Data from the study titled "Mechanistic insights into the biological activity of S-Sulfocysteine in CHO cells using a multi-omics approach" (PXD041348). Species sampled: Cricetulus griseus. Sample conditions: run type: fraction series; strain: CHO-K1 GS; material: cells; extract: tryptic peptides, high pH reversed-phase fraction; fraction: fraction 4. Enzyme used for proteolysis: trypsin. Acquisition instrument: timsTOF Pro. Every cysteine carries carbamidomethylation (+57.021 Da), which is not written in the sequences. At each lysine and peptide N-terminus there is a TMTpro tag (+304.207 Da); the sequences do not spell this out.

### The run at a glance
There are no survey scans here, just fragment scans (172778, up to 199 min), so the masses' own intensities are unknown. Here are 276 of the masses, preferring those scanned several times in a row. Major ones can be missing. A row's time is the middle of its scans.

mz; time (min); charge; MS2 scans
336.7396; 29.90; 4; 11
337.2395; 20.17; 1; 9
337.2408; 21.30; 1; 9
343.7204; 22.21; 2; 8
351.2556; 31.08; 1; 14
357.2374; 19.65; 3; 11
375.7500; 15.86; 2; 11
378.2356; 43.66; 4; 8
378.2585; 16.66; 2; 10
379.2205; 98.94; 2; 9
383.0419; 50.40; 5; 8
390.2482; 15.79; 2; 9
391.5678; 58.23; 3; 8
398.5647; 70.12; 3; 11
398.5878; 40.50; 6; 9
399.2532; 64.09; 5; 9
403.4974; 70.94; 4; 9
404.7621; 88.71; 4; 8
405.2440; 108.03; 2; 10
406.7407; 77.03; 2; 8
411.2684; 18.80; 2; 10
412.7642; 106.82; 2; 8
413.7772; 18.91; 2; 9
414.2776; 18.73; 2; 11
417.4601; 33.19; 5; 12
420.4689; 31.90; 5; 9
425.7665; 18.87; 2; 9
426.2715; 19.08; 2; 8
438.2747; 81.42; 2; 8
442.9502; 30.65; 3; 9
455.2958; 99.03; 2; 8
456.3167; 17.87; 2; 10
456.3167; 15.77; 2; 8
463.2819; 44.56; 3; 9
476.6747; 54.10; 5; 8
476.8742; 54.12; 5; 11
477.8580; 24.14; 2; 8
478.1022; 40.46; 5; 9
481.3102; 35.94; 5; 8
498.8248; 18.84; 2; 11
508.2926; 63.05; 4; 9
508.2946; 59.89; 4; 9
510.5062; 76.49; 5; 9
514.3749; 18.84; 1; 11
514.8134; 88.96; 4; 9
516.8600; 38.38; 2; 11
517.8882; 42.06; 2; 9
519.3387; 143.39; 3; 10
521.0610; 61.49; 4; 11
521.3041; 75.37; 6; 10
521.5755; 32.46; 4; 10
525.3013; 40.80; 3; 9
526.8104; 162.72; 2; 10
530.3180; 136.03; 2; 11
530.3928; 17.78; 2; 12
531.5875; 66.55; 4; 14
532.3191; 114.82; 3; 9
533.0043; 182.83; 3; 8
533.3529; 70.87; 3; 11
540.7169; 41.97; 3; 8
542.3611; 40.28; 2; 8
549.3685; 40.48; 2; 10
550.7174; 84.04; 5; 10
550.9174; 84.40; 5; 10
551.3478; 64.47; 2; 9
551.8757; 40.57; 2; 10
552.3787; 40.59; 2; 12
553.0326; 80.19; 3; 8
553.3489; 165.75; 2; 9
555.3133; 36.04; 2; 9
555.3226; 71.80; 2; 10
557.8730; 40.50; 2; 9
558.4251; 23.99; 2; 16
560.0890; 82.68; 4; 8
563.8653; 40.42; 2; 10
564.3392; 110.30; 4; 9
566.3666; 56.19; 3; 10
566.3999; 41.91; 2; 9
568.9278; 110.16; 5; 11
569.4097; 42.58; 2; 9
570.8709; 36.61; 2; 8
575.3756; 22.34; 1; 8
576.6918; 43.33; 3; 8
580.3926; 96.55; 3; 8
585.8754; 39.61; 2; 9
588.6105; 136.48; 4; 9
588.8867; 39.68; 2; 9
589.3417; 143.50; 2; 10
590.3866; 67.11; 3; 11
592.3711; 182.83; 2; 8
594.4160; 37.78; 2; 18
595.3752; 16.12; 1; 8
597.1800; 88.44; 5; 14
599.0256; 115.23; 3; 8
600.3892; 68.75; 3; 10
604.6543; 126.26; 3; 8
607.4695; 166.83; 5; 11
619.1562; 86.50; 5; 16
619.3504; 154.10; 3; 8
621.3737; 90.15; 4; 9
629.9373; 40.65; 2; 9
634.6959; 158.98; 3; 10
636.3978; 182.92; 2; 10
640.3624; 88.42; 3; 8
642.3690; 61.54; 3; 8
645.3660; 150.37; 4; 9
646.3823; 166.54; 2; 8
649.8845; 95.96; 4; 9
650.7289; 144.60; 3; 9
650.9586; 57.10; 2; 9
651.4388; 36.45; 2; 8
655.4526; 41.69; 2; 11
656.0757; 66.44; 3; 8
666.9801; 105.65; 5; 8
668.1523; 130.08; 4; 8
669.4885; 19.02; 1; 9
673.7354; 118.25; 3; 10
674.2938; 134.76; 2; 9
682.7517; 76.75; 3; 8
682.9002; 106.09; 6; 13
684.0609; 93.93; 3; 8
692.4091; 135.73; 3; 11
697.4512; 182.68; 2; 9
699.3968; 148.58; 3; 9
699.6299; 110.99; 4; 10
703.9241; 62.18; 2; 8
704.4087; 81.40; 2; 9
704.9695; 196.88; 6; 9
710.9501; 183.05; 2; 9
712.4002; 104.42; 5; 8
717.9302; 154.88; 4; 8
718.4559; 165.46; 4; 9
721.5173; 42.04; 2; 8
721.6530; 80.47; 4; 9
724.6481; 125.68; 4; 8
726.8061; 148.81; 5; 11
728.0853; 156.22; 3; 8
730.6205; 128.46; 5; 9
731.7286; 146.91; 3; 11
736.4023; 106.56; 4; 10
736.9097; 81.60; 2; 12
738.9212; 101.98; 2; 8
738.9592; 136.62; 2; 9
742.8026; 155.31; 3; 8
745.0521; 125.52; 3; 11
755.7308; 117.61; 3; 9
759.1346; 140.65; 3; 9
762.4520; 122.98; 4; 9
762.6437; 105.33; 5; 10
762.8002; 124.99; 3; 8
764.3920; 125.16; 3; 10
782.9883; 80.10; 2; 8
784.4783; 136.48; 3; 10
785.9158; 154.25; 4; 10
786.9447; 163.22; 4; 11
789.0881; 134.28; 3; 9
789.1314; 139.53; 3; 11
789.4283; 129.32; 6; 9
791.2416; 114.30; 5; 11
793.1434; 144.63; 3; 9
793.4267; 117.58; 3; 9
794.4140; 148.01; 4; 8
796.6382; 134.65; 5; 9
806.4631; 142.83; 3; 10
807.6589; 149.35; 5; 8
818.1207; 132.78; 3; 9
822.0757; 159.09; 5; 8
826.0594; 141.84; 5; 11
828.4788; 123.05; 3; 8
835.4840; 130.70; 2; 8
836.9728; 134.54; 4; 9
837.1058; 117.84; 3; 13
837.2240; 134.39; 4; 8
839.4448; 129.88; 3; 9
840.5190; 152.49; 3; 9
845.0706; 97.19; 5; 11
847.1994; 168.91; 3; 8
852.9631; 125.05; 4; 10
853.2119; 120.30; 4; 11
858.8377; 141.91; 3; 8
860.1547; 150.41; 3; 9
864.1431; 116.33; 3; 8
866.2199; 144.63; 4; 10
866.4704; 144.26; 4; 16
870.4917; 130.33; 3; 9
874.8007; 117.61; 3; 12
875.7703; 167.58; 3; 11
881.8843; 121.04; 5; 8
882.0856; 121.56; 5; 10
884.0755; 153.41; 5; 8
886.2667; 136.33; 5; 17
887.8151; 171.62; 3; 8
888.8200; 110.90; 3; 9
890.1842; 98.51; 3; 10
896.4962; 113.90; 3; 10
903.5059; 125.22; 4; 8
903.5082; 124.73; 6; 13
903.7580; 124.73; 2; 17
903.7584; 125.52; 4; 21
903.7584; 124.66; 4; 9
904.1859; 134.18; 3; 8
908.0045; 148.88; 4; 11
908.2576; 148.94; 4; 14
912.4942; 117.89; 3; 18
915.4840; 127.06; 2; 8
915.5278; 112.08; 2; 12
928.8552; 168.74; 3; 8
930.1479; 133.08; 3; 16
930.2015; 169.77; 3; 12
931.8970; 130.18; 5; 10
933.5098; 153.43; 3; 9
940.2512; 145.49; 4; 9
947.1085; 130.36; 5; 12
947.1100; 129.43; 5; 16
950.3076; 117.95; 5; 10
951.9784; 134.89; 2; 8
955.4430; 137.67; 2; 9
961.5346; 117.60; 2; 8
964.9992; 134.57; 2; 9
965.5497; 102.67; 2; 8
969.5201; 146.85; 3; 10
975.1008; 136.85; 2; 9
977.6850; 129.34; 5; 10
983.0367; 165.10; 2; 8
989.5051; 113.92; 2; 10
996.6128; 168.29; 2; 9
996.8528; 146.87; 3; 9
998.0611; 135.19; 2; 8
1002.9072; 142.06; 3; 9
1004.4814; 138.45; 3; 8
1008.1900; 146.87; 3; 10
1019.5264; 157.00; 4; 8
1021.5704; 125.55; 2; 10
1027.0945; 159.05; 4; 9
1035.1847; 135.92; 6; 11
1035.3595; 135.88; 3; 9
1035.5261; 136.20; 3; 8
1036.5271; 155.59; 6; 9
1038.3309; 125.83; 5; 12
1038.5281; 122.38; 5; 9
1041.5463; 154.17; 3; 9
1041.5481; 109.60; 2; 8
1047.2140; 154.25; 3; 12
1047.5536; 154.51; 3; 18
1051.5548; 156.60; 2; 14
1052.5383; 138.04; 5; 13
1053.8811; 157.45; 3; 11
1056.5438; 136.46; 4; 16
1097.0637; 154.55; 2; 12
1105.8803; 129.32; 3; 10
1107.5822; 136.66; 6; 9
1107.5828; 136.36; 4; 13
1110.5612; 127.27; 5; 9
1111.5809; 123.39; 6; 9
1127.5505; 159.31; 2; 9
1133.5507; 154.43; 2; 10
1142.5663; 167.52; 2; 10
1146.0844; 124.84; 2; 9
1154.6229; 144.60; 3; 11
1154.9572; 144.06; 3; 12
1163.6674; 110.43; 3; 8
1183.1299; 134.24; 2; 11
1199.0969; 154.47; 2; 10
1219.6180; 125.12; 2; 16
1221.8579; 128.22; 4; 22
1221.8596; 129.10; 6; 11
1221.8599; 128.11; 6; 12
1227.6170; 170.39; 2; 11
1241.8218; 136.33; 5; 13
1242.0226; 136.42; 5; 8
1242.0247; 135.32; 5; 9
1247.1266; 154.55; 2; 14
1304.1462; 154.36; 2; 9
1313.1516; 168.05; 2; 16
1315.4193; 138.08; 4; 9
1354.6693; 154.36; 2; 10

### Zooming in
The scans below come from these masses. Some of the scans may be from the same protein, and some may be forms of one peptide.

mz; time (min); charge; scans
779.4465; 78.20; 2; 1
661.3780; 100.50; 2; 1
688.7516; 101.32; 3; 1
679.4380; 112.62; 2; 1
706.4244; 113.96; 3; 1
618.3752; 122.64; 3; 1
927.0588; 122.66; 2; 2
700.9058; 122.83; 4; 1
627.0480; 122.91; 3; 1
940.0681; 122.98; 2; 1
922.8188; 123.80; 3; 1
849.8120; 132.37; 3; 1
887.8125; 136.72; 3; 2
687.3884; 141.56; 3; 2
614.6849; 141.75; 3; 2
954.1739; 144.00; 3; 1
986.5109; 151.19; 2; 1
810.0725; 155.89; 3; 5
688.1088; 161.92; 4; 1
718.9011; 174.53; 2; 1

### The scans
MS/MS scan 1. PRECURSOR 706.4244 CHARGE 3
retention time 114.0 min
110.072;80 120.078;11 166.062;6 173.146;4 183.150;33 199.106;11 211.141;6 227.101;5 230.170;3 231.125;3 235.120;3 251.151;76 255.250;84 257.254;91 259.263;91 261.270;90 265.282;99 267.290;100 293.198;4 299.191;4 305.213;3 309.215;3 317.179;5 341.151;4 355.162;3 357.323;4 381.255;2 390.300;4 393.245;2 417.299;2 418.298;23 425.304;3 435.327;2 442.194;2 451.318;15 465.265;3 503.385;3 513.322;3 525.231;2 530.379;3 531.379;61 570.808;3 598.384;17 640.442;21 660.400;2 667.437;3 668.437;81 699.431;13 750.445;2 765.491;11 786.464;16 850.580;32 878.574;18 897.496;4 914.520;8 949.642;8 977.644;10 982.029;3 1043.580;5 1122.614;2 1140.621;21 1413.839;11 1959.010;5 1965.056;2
Fragment annotation:
immonium H: 110.072
immonium F: 120.078
cleaved tag: 305.213
internal PEQ: 355.162
a1: 390.300
b1: 418.298
internal PEQS: 442.194
y1: 451.318
a2: 503.385
b2: 531.379
y7++: 570.808
y2: 598.384
a3: 640.442
b3: 668.437
y3: 699.431
b4: 765.491
y4: 786.464
a5: 850.580
b5: 878.574
y5-NH3: 897.496
y5: 914.520
a6: 949.642
b6: 977.644
y7-H2O: 1122.614
y7: 1140.621
Call: LLHPIVPEQSTFK, confident, 99%

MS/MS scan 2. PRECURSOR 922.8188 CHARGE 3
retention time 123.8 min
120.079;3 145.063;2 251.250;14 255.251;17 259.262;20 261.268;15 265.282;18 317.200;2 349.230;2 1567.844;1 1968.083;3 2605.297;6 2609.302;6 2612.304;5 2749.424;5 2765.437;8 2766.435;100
Fragment annotation:
immonium F: 120.079
y16: 1968.083
prec: 2766.435
Call: SFMESGGTVLSTNWSDVGKR, tentative, 60%

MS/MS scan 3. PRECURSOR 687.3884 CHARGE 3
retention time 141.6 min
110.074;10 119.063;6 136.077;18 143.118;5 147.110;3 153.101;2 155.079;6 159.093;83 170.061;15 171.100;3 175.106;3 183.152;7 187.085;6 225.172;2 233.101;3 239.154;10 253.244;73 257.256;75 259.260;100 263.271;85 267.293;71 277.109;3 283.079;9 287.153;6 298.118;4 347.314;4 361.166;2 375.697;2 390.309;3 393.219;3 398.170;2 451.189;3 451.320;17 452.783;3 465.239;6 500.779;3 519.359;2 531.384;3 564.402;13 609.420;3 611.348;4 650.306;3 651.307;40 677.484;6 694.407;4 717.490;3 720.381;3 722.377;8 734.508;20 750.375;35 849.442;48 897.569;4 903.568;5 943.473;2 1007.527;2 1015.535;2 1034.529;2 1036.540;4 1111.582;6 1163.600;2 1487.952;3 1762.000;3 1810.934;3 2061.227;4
Fragment annotation:
immonium Y: 136.077
immonium W: 159.093
y1: 451.320
b1: 465.239
y2: 564.402
b3: 651.307
y3: 677.484
a4: 722.377
y4: 734.508
b4: 750.375
b5: 849.442
y5: 897.569
Call: CADVVWQYGLLK, confident, 99%

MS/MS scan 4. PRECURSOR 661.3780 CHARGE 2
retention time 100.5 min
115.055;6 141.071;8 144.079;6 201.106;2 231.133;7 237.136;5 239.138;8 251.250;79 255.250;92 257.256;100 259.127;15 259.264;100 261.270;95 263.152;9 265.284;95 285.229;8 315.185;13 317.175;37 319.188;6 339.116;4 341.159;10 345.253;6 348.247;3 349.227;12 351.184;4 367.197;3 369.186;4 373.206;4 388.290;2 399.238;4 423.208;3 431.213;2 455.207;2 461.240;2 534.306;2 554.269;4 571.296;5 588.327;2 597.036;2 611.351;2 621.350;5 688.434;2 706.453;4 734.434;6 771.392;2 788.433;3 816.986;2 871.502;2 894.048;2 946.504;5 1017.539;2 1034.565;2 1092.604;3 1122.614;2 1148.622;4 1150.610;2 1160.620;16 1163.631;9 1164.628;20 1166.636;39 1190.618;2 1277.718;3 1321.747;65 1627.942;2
Fragment annotation:
y5-NH3: 571.296
y5: 588.327
b4: 621.350
b5: 734.434
y7: 788.433
y9: 946.504
b8: 1034.565
prec: 1321.747
Call: AGTSIWGGLR, fairly confident, 90%

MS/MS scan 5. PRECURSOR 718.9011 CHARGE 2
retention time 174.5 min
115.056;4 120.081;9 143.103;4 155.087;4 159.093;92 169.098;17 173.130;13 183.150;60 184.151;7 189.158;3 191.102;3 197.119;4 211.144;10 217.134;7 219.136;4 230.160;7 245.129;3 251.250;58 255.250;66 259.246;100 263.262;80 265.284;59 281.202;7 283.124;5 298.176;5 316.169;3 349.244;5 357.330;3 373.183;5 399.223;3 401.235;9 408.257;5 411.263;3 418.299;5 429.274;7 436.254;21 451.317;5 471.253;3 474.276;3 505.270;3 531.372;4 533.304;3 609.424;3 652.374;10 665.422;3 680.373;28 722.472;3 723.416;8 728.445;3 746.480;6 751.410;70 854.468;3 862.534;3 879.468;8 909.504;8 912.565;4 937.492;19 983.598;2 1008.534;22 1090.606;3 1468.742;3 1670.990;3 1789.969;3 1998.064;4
Fragment annotation:
immonium F: 120.081
immonium W: 159.093
y2: 219.136
internal PIS: 298.176
a1: 408.257
y4-H2O: 411.263
y4: 429.274
b1: 436.254
b2: 533.304
a3: 652.374
b3: 680.373
a4: 723.416
b4: 751.410
b5: 937.492
b6: 1008.534
Call: MPFAWAPISL, confident, 99%

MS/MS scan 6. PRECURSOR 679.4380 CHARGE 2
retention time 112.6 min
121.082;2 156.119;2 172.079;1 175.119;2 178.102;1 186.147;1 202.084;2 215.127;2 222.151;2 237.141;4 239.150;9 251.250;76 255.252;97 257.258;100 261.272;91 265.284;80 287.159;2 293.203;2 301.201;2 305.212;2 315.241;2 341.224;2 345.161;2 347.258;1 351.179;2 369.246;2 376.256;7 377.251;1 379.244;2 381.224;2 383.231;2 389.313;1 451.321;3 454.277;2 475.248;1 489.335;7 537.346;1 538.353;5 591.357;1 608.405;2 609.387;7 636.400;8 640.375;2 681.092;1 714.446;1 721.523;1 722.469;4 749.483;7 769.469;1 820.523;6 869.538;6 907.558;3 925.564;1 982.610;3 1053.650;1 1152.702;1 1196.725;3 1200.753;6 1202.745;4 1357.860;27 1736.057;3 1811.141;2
Fragment annotation:
cleaved tag: 305.212
b1: 376.256
y1: 451.321
b2: 489.335
y2: 538.353
a3: 608.405
y3: 609.387
b3: 636.400
y4: 722.469
b4: 749.483
b5: 820.523
y5: 869.538
b6: 907.558
y6: 982.610
prec: 1357.860
Call: ALFLASK, fairly confident, 85%

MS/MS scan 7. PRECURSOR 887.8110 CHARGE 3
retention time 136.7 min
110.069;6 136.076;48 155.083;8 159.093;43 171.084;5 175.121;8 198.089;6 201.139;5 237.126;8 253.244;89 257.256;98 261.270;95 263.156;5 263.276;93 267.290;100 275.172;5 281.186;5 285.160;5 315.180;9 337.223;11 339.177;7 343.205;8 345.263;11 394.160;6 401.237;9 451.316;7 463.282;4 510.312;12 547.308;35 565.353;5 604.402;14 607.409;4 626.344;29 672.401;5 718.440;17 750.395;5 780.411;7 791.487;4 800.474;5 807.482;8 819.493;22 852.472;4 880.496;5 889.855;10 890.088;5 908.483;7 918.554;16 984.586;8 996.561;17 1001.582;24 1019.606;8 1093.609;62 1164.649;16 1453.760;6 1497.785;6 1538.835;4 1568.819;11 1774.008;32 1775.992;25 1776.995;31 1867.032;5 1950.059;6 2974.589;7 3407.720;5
Fragment annotation:
immonium Y: 136.076
immonium W: 159.093
y1: 175.121
internal TYE: 394.160
y10++: 547.308
b3: 604.402
b4: 718.440
b5: 819.493
b6: 918.554
y9: 996.561
b7-H2O: 1001.582
b7: 1019.606
y10: 1093.609
y11: 1164.649
b10: 1497.785
b11: 1568.819
Call: VSINTVTYEWAPPVQNQALAR, fairly confident, 90%

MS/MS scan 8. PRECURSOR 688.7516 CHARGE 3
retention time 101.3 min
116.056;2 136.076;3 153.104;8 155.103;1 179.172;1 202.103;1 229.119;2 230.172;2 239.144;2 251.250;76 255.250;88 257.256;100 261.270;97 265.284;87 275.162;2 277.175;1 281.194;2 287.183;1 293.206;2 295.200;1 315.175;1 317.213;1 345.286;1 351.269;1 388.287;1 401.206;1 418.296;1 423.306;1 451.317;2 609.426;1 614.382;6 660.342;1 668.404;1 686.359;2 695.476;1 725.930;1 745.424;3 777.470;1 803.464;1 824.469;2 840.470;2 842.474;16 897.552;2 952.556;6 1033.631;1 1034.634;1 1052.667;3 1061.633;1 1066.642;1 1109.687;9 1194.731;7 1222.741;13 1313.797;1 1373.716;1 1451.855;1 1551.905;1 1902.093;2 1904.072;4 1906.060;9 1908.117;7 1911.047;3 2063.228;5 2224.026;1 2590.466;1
Fragment annotation:
immonium Y: 136.076
b1: 418.296
y1: 451.317
y2: 614.382
b8++: 725.930
y3: 745.424
y4-H2O: 824.469
y4: 842.474
b4-H2O: 1034.634
b4: 1052.667
b5: 1109.687
b6: 1222.741
Call: LKSDGIPMYK, fairly confident, 90%

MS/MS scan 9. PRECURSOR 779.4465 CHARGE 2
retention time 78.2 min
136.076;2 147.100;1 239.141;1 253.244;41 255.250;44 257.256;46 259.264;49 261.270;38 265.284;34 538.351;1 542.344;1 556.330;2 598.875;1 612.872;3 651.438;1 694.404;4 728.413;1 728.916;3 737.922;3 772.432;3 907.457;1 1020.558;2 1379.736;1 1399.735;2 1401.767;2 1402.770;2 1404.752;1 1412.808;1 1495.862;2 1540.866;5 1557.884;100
Fragment annotation:
y2: 538.351
y3: 651.438
b5: 907.457
b6: 1020.558
prec: 1557.884
Call: QSLNCLSK, fairly confident, 90%

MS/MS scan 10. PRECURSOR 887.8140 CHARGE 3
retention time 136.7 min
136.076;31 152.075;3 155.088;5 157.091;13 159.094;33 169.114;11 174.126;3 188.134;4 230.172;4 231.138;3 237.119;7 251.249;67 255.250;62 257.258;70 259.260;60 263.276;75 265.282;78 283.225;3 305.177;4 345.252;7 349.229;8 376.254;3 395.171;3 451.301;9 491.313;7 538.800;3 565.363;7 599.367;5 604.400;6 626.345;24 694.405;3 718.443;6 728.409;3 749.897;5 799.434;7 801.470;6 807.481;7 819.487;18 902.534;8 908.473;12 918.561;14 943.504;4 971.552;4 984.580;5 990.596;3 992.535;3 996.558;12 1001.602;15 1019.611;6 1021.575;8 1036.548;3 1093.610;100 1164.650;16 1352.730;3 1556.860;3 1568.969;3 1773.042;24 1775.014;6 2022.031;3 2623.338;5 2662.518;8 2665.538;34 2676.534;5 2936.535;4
The same precursor as scan 7 and at about the same time. Recurring here: scan 7's b3, b4, b5, b6, b7, y9, y10 and y11.
Fragment annotation:
immonium Y: 136.076
immonium W: 159.094
b2: 491.313
y10-NH3++: 538.800
b3: 604.400
b4: 718.443
b5-H2O: 801.470
b5: 819.487
b6: 918.561
y9: 996.558
b7-H2O: 1001.602
b7: 1019.611
y10: 1093.610
y11: 1164.650
Call: VSINTVTYEWAPPVQNQALAR, fairly confident, 90%

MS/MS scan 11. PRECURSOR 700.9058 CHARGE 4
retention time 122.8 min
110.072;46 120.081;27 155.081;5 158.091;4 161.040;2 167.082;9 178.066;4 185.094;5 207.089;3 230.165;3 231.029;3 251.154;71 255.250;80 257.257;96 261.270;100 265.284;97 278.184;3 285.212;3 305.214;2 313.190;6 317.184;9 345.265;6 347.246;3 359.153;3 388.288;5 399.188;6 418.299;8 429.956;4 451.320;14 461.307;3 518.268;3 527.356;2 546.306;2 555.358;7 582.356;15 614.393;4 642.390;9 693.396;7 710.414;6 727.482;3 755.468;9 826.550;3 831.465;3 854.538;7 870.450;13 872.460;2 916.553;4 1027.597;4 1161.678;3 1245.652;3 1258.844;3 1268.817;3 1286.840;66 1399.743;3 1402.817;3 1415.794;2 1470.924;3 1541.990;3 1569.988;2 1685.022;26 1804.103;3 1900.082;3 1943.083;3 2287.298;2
Fragment annotation:
immonium H: 110.072
immonium F: 120.081
b2++: 278.184
cleaved tag: 305.214
internal PSVD: 399.188
b1: 418.299
y1: 451.320
a2: 527.356
b2: 555.358
y2: 582.356
a3: 614.393
b3: 642.390
y3-NH3: 693.396
y3: 710.414
a4: 727.482
b4: 755.468
a5: 826.550
b5: 854.538
y4: 870.450
b11++: 916.553
a6: 1258.844
b6-H2O: 1268.817
b6: 1286.840
b8: 1470.924
b9: 1569.988
b10: 1685.022
Call: LHSLVKPSVDFVCQMK, confident, 99%

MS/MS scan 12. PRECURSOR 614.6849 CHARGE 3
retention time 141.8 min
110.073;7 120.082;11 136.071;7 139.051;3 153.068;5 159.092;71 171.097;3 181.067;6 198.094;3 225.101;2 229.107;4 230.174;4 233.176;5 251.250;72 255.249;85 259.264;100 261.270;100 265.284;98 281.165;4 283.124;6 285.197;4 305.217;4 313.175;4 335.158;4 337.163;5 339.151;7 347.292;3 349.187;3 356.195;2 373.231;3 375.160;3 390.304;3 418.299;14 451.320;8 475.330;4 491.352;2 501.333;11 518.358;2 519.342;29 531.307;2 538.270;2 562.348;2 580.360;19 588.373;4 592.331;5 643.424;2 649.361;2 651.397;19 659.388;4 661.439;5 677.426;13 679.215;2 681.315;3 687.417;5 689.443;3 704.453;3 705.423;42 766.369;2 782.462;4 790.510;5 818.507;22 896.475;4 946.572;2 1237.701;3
Fragment annotation:
immonium W: 159.092
a1: 390.304
b1: 418.299
y1: 451.320
a2: 491.352
b2-H2O: 501.333
b2: 519.342
y2-H2O: 562.348
y2: 580.360
y3: 651.397
a3: 677.426
b3-H2O: 687.417
b3: 705.423
a4: 790.510
b4: 818.507
y5: 896.475
b5: 946.572
Call: LTWLQNMAEK, confident, 99%

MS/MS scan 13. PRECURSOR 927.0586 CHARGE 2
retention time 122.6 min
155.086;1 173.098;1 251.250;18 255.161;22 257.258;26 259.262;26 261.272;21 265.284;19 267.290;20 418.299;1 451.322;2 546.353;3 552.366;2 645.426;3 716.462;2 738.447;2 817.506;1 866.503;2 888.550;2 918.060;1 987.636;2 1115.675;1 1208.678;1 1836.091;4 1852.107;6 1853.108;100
Fragment annotation:
b1: 418.299
y1: 451.322
b2: 546.353
y2: 552.366
b3: 645.426
b4: 716.462
y3: 738.447
b5: 817.506
y4: 866.503
b6: 888.550
prec-H2O++: 918.060
b8: 1115.675
y8: 1208.678
prec: 1853.108
Call: LQVATAVQWTK, fairly confident, 90%

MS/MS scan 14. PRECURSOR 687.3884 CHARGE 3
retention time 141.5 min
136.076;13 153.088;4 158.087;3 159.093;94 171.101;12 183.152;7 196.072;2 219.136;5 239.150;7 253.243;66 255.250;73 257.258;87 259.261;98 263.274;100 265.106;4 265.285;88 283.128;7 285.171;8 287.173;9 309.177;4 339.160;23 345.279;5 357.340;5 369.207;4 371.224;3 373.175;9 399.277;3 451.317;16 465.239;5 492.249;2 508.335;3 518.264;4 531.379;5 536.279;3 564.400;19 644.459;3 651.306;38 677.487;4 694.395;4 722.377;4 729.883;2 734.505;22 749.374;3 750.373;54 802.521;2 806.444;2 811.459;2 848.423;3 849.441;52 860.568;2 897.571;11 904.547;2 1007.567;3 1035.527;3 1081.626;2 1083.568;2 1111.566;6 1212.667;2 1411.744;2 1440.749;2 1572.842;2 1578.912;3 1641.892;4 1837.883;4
Same precursor as scan 3 and at about the same time. The peaks in common include that scan's b3, b4, b5, y1, y2, y3, y4 and y5.
Fragment annotation:
immonium Y: 136.076
immonium W: 159.093
y1: 451.317
b1: 465.239
b2-H2O: 518.264
b2: 536.279
y2: 564.400
b3: 651.306
y3: 677.487
a4: 722.377
y4: 734.505
b4: 750.373
b5: 849.441
y5: 897.571
b6: 1035.527
Call: CADVVWQYGLLK, confident, 99%

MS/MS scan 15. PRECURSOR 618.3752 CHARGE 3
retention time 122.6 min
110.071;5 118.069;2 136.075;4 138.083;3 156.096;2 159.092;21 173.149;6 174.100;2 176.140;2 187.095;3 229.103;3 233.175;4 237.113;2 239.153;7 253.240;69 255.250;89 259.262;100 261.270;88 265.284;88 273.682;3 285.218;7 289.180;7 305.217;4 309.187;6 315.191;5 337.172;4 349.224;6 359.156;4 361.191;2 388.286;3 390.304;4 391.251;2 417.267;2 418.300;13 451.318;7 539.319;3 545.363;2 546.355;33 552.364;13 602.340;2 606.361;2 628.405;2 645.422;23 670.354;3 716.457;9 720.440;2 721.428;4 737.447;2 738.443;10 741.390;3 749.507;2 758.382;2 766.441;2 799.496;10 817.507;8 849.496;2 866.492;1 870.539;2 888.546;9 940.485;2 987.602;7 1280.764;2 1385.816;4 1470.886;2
Same neutral mass as scan 13, in a different charge state and at about the same time. Shared peaks include scan 13's b3, b4, b5, b6, y1, y2, y3 and y4.
Fragment annotation:
immonium W: 159.092
a1: 390.304
b1: 418.300
y1: 451.318
b2: 546.355
y2: 552.364
b3: 645.422
b4: 716.457
y3-H2O: 720.440
y3: 738.443
b5-H2O: 799.496
b5: 817.507
y4: 866.492
b6-H2O: 870.539
b6: 888.546
b7: 987.602
Call: LQVATAVQWTK, confident, 99%

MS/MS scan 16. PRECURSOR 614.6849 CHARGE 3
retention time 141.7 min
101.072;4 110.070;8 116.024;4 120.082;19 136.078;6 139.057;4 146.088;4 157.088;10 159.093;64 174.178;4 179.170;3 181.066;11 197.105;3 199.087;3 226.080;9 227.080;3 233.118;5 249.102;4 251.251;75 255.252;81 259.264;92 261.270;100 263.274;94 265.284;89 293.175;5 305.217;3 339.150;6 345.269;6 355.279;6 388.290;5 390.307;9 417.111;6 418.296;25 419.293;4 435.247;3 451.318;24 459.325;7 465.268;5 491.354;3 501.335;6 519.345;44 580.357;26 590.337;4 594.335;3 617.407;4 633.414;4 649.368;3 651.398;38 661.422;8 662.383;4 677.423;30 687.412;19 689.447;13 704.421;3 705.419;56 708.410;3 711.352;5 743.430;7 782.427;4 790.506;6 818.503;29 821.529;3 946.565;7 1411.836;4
Same precursor as scan 12 and at about the same time. The peaks in common include scan 12's b1, b2, b3, b4, b5, y1, y2 and y3.
Fragment annotation:
immonium W: 159.093
a1: 390.307
b1: 418.296
y1: 451.318
a2: 491.354
b2-H2O: 501.335
b2: 519.345
y2: 580.357
y3: 651.398
a3: 677.423
b3-H2O: 687.412
b3: 705.419
y4: 782.427
a4: 790.506
b4: 818.503
b5: 946.565
Call: LTWLQNMAEK, confident, 99%

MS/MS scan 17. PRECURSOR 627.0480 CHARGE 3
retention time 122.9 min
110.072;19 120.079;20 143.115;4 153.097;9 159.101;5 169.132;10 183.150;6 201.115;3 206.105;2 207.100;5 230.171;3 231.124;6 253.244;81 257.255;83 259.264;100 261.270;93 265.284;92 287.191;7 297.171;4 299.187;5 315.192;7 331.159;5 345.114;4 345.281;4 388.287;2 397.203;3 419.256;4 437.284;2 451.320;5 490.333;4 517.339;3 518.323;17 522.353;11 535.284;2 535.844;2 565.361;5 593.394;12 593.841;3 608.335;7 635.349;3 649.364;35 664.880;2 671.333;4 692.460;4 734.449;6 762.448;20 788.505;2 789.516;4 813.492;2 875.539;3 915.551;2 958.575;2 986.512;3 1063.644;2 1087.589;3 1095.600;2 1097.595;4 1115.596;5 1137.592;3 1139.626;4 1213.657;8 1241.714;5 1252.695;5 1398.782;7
Fragment annotation:
b1: 419.256
y1: 451.320
a2: 490.333
b2: 518.323
y2: 522.353
y3: 593.394
b3: 649.364
y4: 692.460
a4: 734.449
b4: 762.448
y5: 789.516
b5: 875.539
b6-H2O: 958.575
Call: NVMILTNPVAAK, confident, 99%

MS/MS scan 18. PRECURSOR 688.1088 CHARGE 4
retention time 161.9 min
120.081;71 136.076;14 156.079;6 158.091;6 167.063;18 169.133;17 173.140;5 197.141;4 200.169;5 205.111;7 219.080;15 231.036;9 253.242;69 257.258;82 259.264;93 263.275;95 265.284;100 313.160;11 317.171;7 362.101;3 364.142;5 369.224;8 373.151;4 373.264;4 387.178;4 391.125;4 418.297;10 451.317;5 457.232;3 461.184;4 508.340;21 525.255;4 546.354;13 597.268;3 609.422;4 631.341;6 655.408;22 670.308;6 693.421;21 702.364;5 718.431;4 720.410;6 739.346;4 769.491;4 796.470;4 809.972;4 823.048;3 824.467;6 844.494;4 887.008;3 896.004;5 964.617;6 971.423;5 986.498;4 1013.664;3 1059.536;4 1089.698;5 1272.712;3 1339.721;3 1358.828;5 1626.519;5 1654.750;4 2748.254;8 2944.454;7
Fragment annotation:
immonium F: 120.081
b1: 418.297
y1: 451.317
y2: 508.340
b2: 546.354
y3: 655.408
b3: 693.421
a4: 796.470
b4: 824.467
y6: 964.617
b12: 1654.750
Call: IQFMCGEDPSNAMPVIFGK, confident, 99%

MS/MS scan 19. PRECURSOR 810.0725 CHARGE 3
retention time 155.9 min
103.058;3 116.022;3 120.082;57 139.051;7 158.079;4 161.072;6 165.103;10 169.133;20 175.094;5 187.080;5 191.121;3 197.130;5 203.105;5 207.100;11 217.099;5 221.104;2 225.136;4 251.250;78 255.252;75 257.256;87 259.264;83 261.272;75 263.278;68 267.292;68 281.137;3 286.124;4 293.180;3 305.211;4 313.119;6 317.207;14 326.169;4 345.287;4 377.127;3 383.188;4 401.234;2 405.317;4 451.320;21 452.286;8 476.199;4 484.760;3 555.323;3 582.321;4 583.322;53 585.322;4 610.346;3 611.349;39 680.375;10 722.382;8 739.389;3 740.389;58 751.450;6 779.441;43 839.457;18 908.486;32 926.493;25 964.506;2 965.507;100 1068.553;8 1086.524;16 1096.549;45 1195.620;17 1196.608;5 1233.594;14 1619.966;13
Fragment annotation:
immonium F: 120.082
internal PV-CO: 169.133
internal PV: 197.130
internal PVE: 326.169
y1: 451.320
b1: 452.286
a2: 555.323
b2: 583.322
y2: 611.349
b3: 680.375
y3-H2O: 722.382
y3: 740.389
a4: 751.450
b4: 779.441
y4: 839.457
b5: 908.486
y5: 926.493
b6: 965.507
a7: 1068.553
y6: 1086.524
b7: 1096.549
b8: 1195.620
y7: 1233.594
Call: FMPVEGMVFCSVECK, confident, 99%

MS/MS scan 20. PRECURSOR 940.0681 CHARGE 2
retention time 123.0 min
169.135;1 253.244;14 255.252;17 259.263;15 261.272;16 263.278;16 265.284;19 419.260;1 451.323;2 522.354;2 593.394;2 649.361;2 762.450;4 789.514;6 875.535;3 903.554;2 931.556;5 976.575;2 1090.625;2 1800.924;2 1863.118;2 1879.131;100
The same neutral mass as scan 17, at another charge and at about the same time. Shared peaks include scan 17's b1, b3, b4, b5, y1, y2, y3 and y5.
Fragment annotation:
b1: 419.260
y1: 451.323
y2: 522.354
y3: 593.394
b3: 649.361
b4: 762.450
y5: 789.514
b5: 875.535
y6: 903.554
prec-NH3++: 931.556
b6: 976.575
b7: 1090.625
prec: 1879.131
Call: NVMILTNPVAAK, fairly confident, 90%

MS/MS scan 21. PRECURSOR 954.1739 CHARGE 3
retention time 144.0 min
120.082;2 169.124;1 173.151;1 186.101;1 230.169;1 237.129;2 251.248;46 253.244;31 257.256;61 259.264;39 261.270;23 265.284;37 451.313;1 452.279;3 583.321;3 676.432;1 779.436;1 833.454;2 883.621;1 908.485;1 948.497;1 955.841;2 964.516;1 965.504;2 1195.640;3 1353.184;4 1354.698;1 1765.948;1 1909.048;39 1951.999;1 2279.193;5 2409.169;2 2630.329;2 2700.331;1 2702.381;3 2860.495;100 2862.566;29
Compared with scan 19, this peptide measures about 432.30 Da heavier. Recurring here: that scan's b1, b2, b4, b5, b6, b8 and y1.
Fragment annotation:
immonium F: 120.082
y1: 451.313
b1: 452.279
b2: 583.321
b4: 779.436
y8++: 833.454
y2: 883.621
b5: 908.485
y10++: 948.497
b6: 965.504
b8: 1195.640
prec: 2860.495
Call: FMPVEGMVFCSVECKK, fairly confident, 90%

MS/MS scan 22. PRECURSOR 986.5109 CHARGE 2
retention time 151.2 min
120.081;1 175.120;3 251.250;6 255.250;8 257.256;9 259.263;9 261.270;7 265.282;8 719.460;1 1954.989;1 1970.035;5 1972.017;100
Fragment annotation:
immonium F: 120.081
y1: 175.120
b4: 719.460
prec: 1972.017
Call: SLTIFPSMFNPEER, tentative, 60%

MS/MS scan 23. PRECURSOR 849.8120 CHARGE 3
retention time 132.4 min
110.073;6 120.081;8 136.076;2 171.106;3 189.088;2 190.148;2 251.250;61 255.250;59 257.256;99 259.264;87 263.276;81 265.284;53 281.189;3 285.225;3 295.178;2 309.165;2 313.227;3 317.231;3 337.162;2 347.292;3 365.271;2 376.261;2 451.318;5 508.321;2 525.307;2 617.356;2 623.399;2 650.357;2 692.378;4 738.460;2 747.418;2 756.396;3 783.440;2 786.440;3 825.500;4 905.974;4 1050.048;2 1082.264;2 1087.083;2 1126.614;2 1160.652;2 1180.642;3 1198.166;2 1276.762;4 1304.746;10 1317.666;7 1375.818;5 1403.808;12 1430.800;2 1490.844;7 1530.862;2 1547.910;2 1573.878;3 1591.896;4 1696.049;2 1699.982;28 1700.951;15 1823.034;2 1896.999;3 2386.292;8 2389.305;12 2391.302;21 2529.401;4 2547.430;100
Fragment annotation:
immonium Y: 136.076
y1: 451.318
y4: 738.460
y13++: 905.974
y8-H2O: 1126.614
a6: 1375.818
b6: 1403.808
b7: 1490.844
b11: 1896.999
Call: KRSYYPSMGMSSLK, fairly confident, 90%

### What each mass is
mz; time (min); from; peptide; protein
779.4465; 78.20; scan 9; QSLNCLSK; Glutathione S-transferase LANCL1 (G3H4X0)
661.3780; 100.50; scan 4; AGTSIWGGLR; Itga5
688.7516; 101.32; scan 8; LKSDGIPMYK; Tes
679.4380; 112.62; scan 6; ALFLASK; Itga5
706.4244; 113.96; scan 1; LLHPIVPEQSTFK; Sugt1
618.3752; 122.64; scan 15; LQVATAVQWTK; Itga5
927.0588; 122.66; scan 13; LQVATAVQWTK; Itga5
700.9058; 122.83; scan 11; LHSLVKPSVDFVCQMK; Glutathione S-transferase LANCL1 (G3H4X0)
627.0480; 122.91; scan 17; NVMILTNPVAAK; Tes
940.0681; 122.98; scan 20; NVMILTNPVAAK; Tes
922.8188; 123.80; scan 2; SFMESGGTVLSTNWSDVGKR (uncertain); Sugt1, if the peptide is right
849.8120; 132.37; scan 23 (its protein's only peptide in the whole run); KRSYYPSMGMSSLK; Cd53 (rests on one peptide)
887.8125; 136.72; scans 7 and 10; VSINTVTYEWAPPVQNQALAR; Tes
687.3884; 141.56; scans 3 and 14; CADVVWQYGLLK; Glutathione S-transferase LANCL1 (G3H4X0)
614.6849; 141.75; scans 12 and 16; LTWLQNMAEK; Dock8
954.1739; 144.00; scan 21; FMPVEGMVFCSVECKK; Tes
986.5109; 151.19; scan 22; SLTIFPSMFNPEER (uncertain); Itga5, if the peptide is right
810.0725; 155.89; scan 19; FMPVEGMVFCSVECK; Tes
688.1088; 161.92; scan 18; IQFMCGEDPSNAMPVIFGK; Dock8
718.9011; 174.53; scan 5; MPFAWAPISL; Dock8

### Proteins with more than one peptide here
- Scans 3, 9, 11 and 14: 3 peptides of Glutathione S-transferase LANCL1 (I79_005333, G3H4X0). These scans cover residues 68-75, 214-229 and 279-290 of its 1055 residues.
- Scans 4, 6, 13 and 15: 3 peptides of Integrin alpha-5 (Itga5, A0A061IJ01). These scans cover residues 563-569, 742-751 and 984-994 of its 1053 residues. Scan 22 may belong here too.
- Scans 5, 12, 16 and 18: 3 peptides of Dedicator of cytokinesis protein 8 isoform X2 (Dock8, A0A9J7JGN6). These scans cover residues 399-408, 586-604 and 1670-1679 of its 2127 residues.
- Scans 7, 8, 10, 17, 19, 20 and 21: 5 peptides of Testin (Tes, G3H9I6). These scans cover residues 79-88, 90-101, 104-124 and 396-411 of its 414 residues.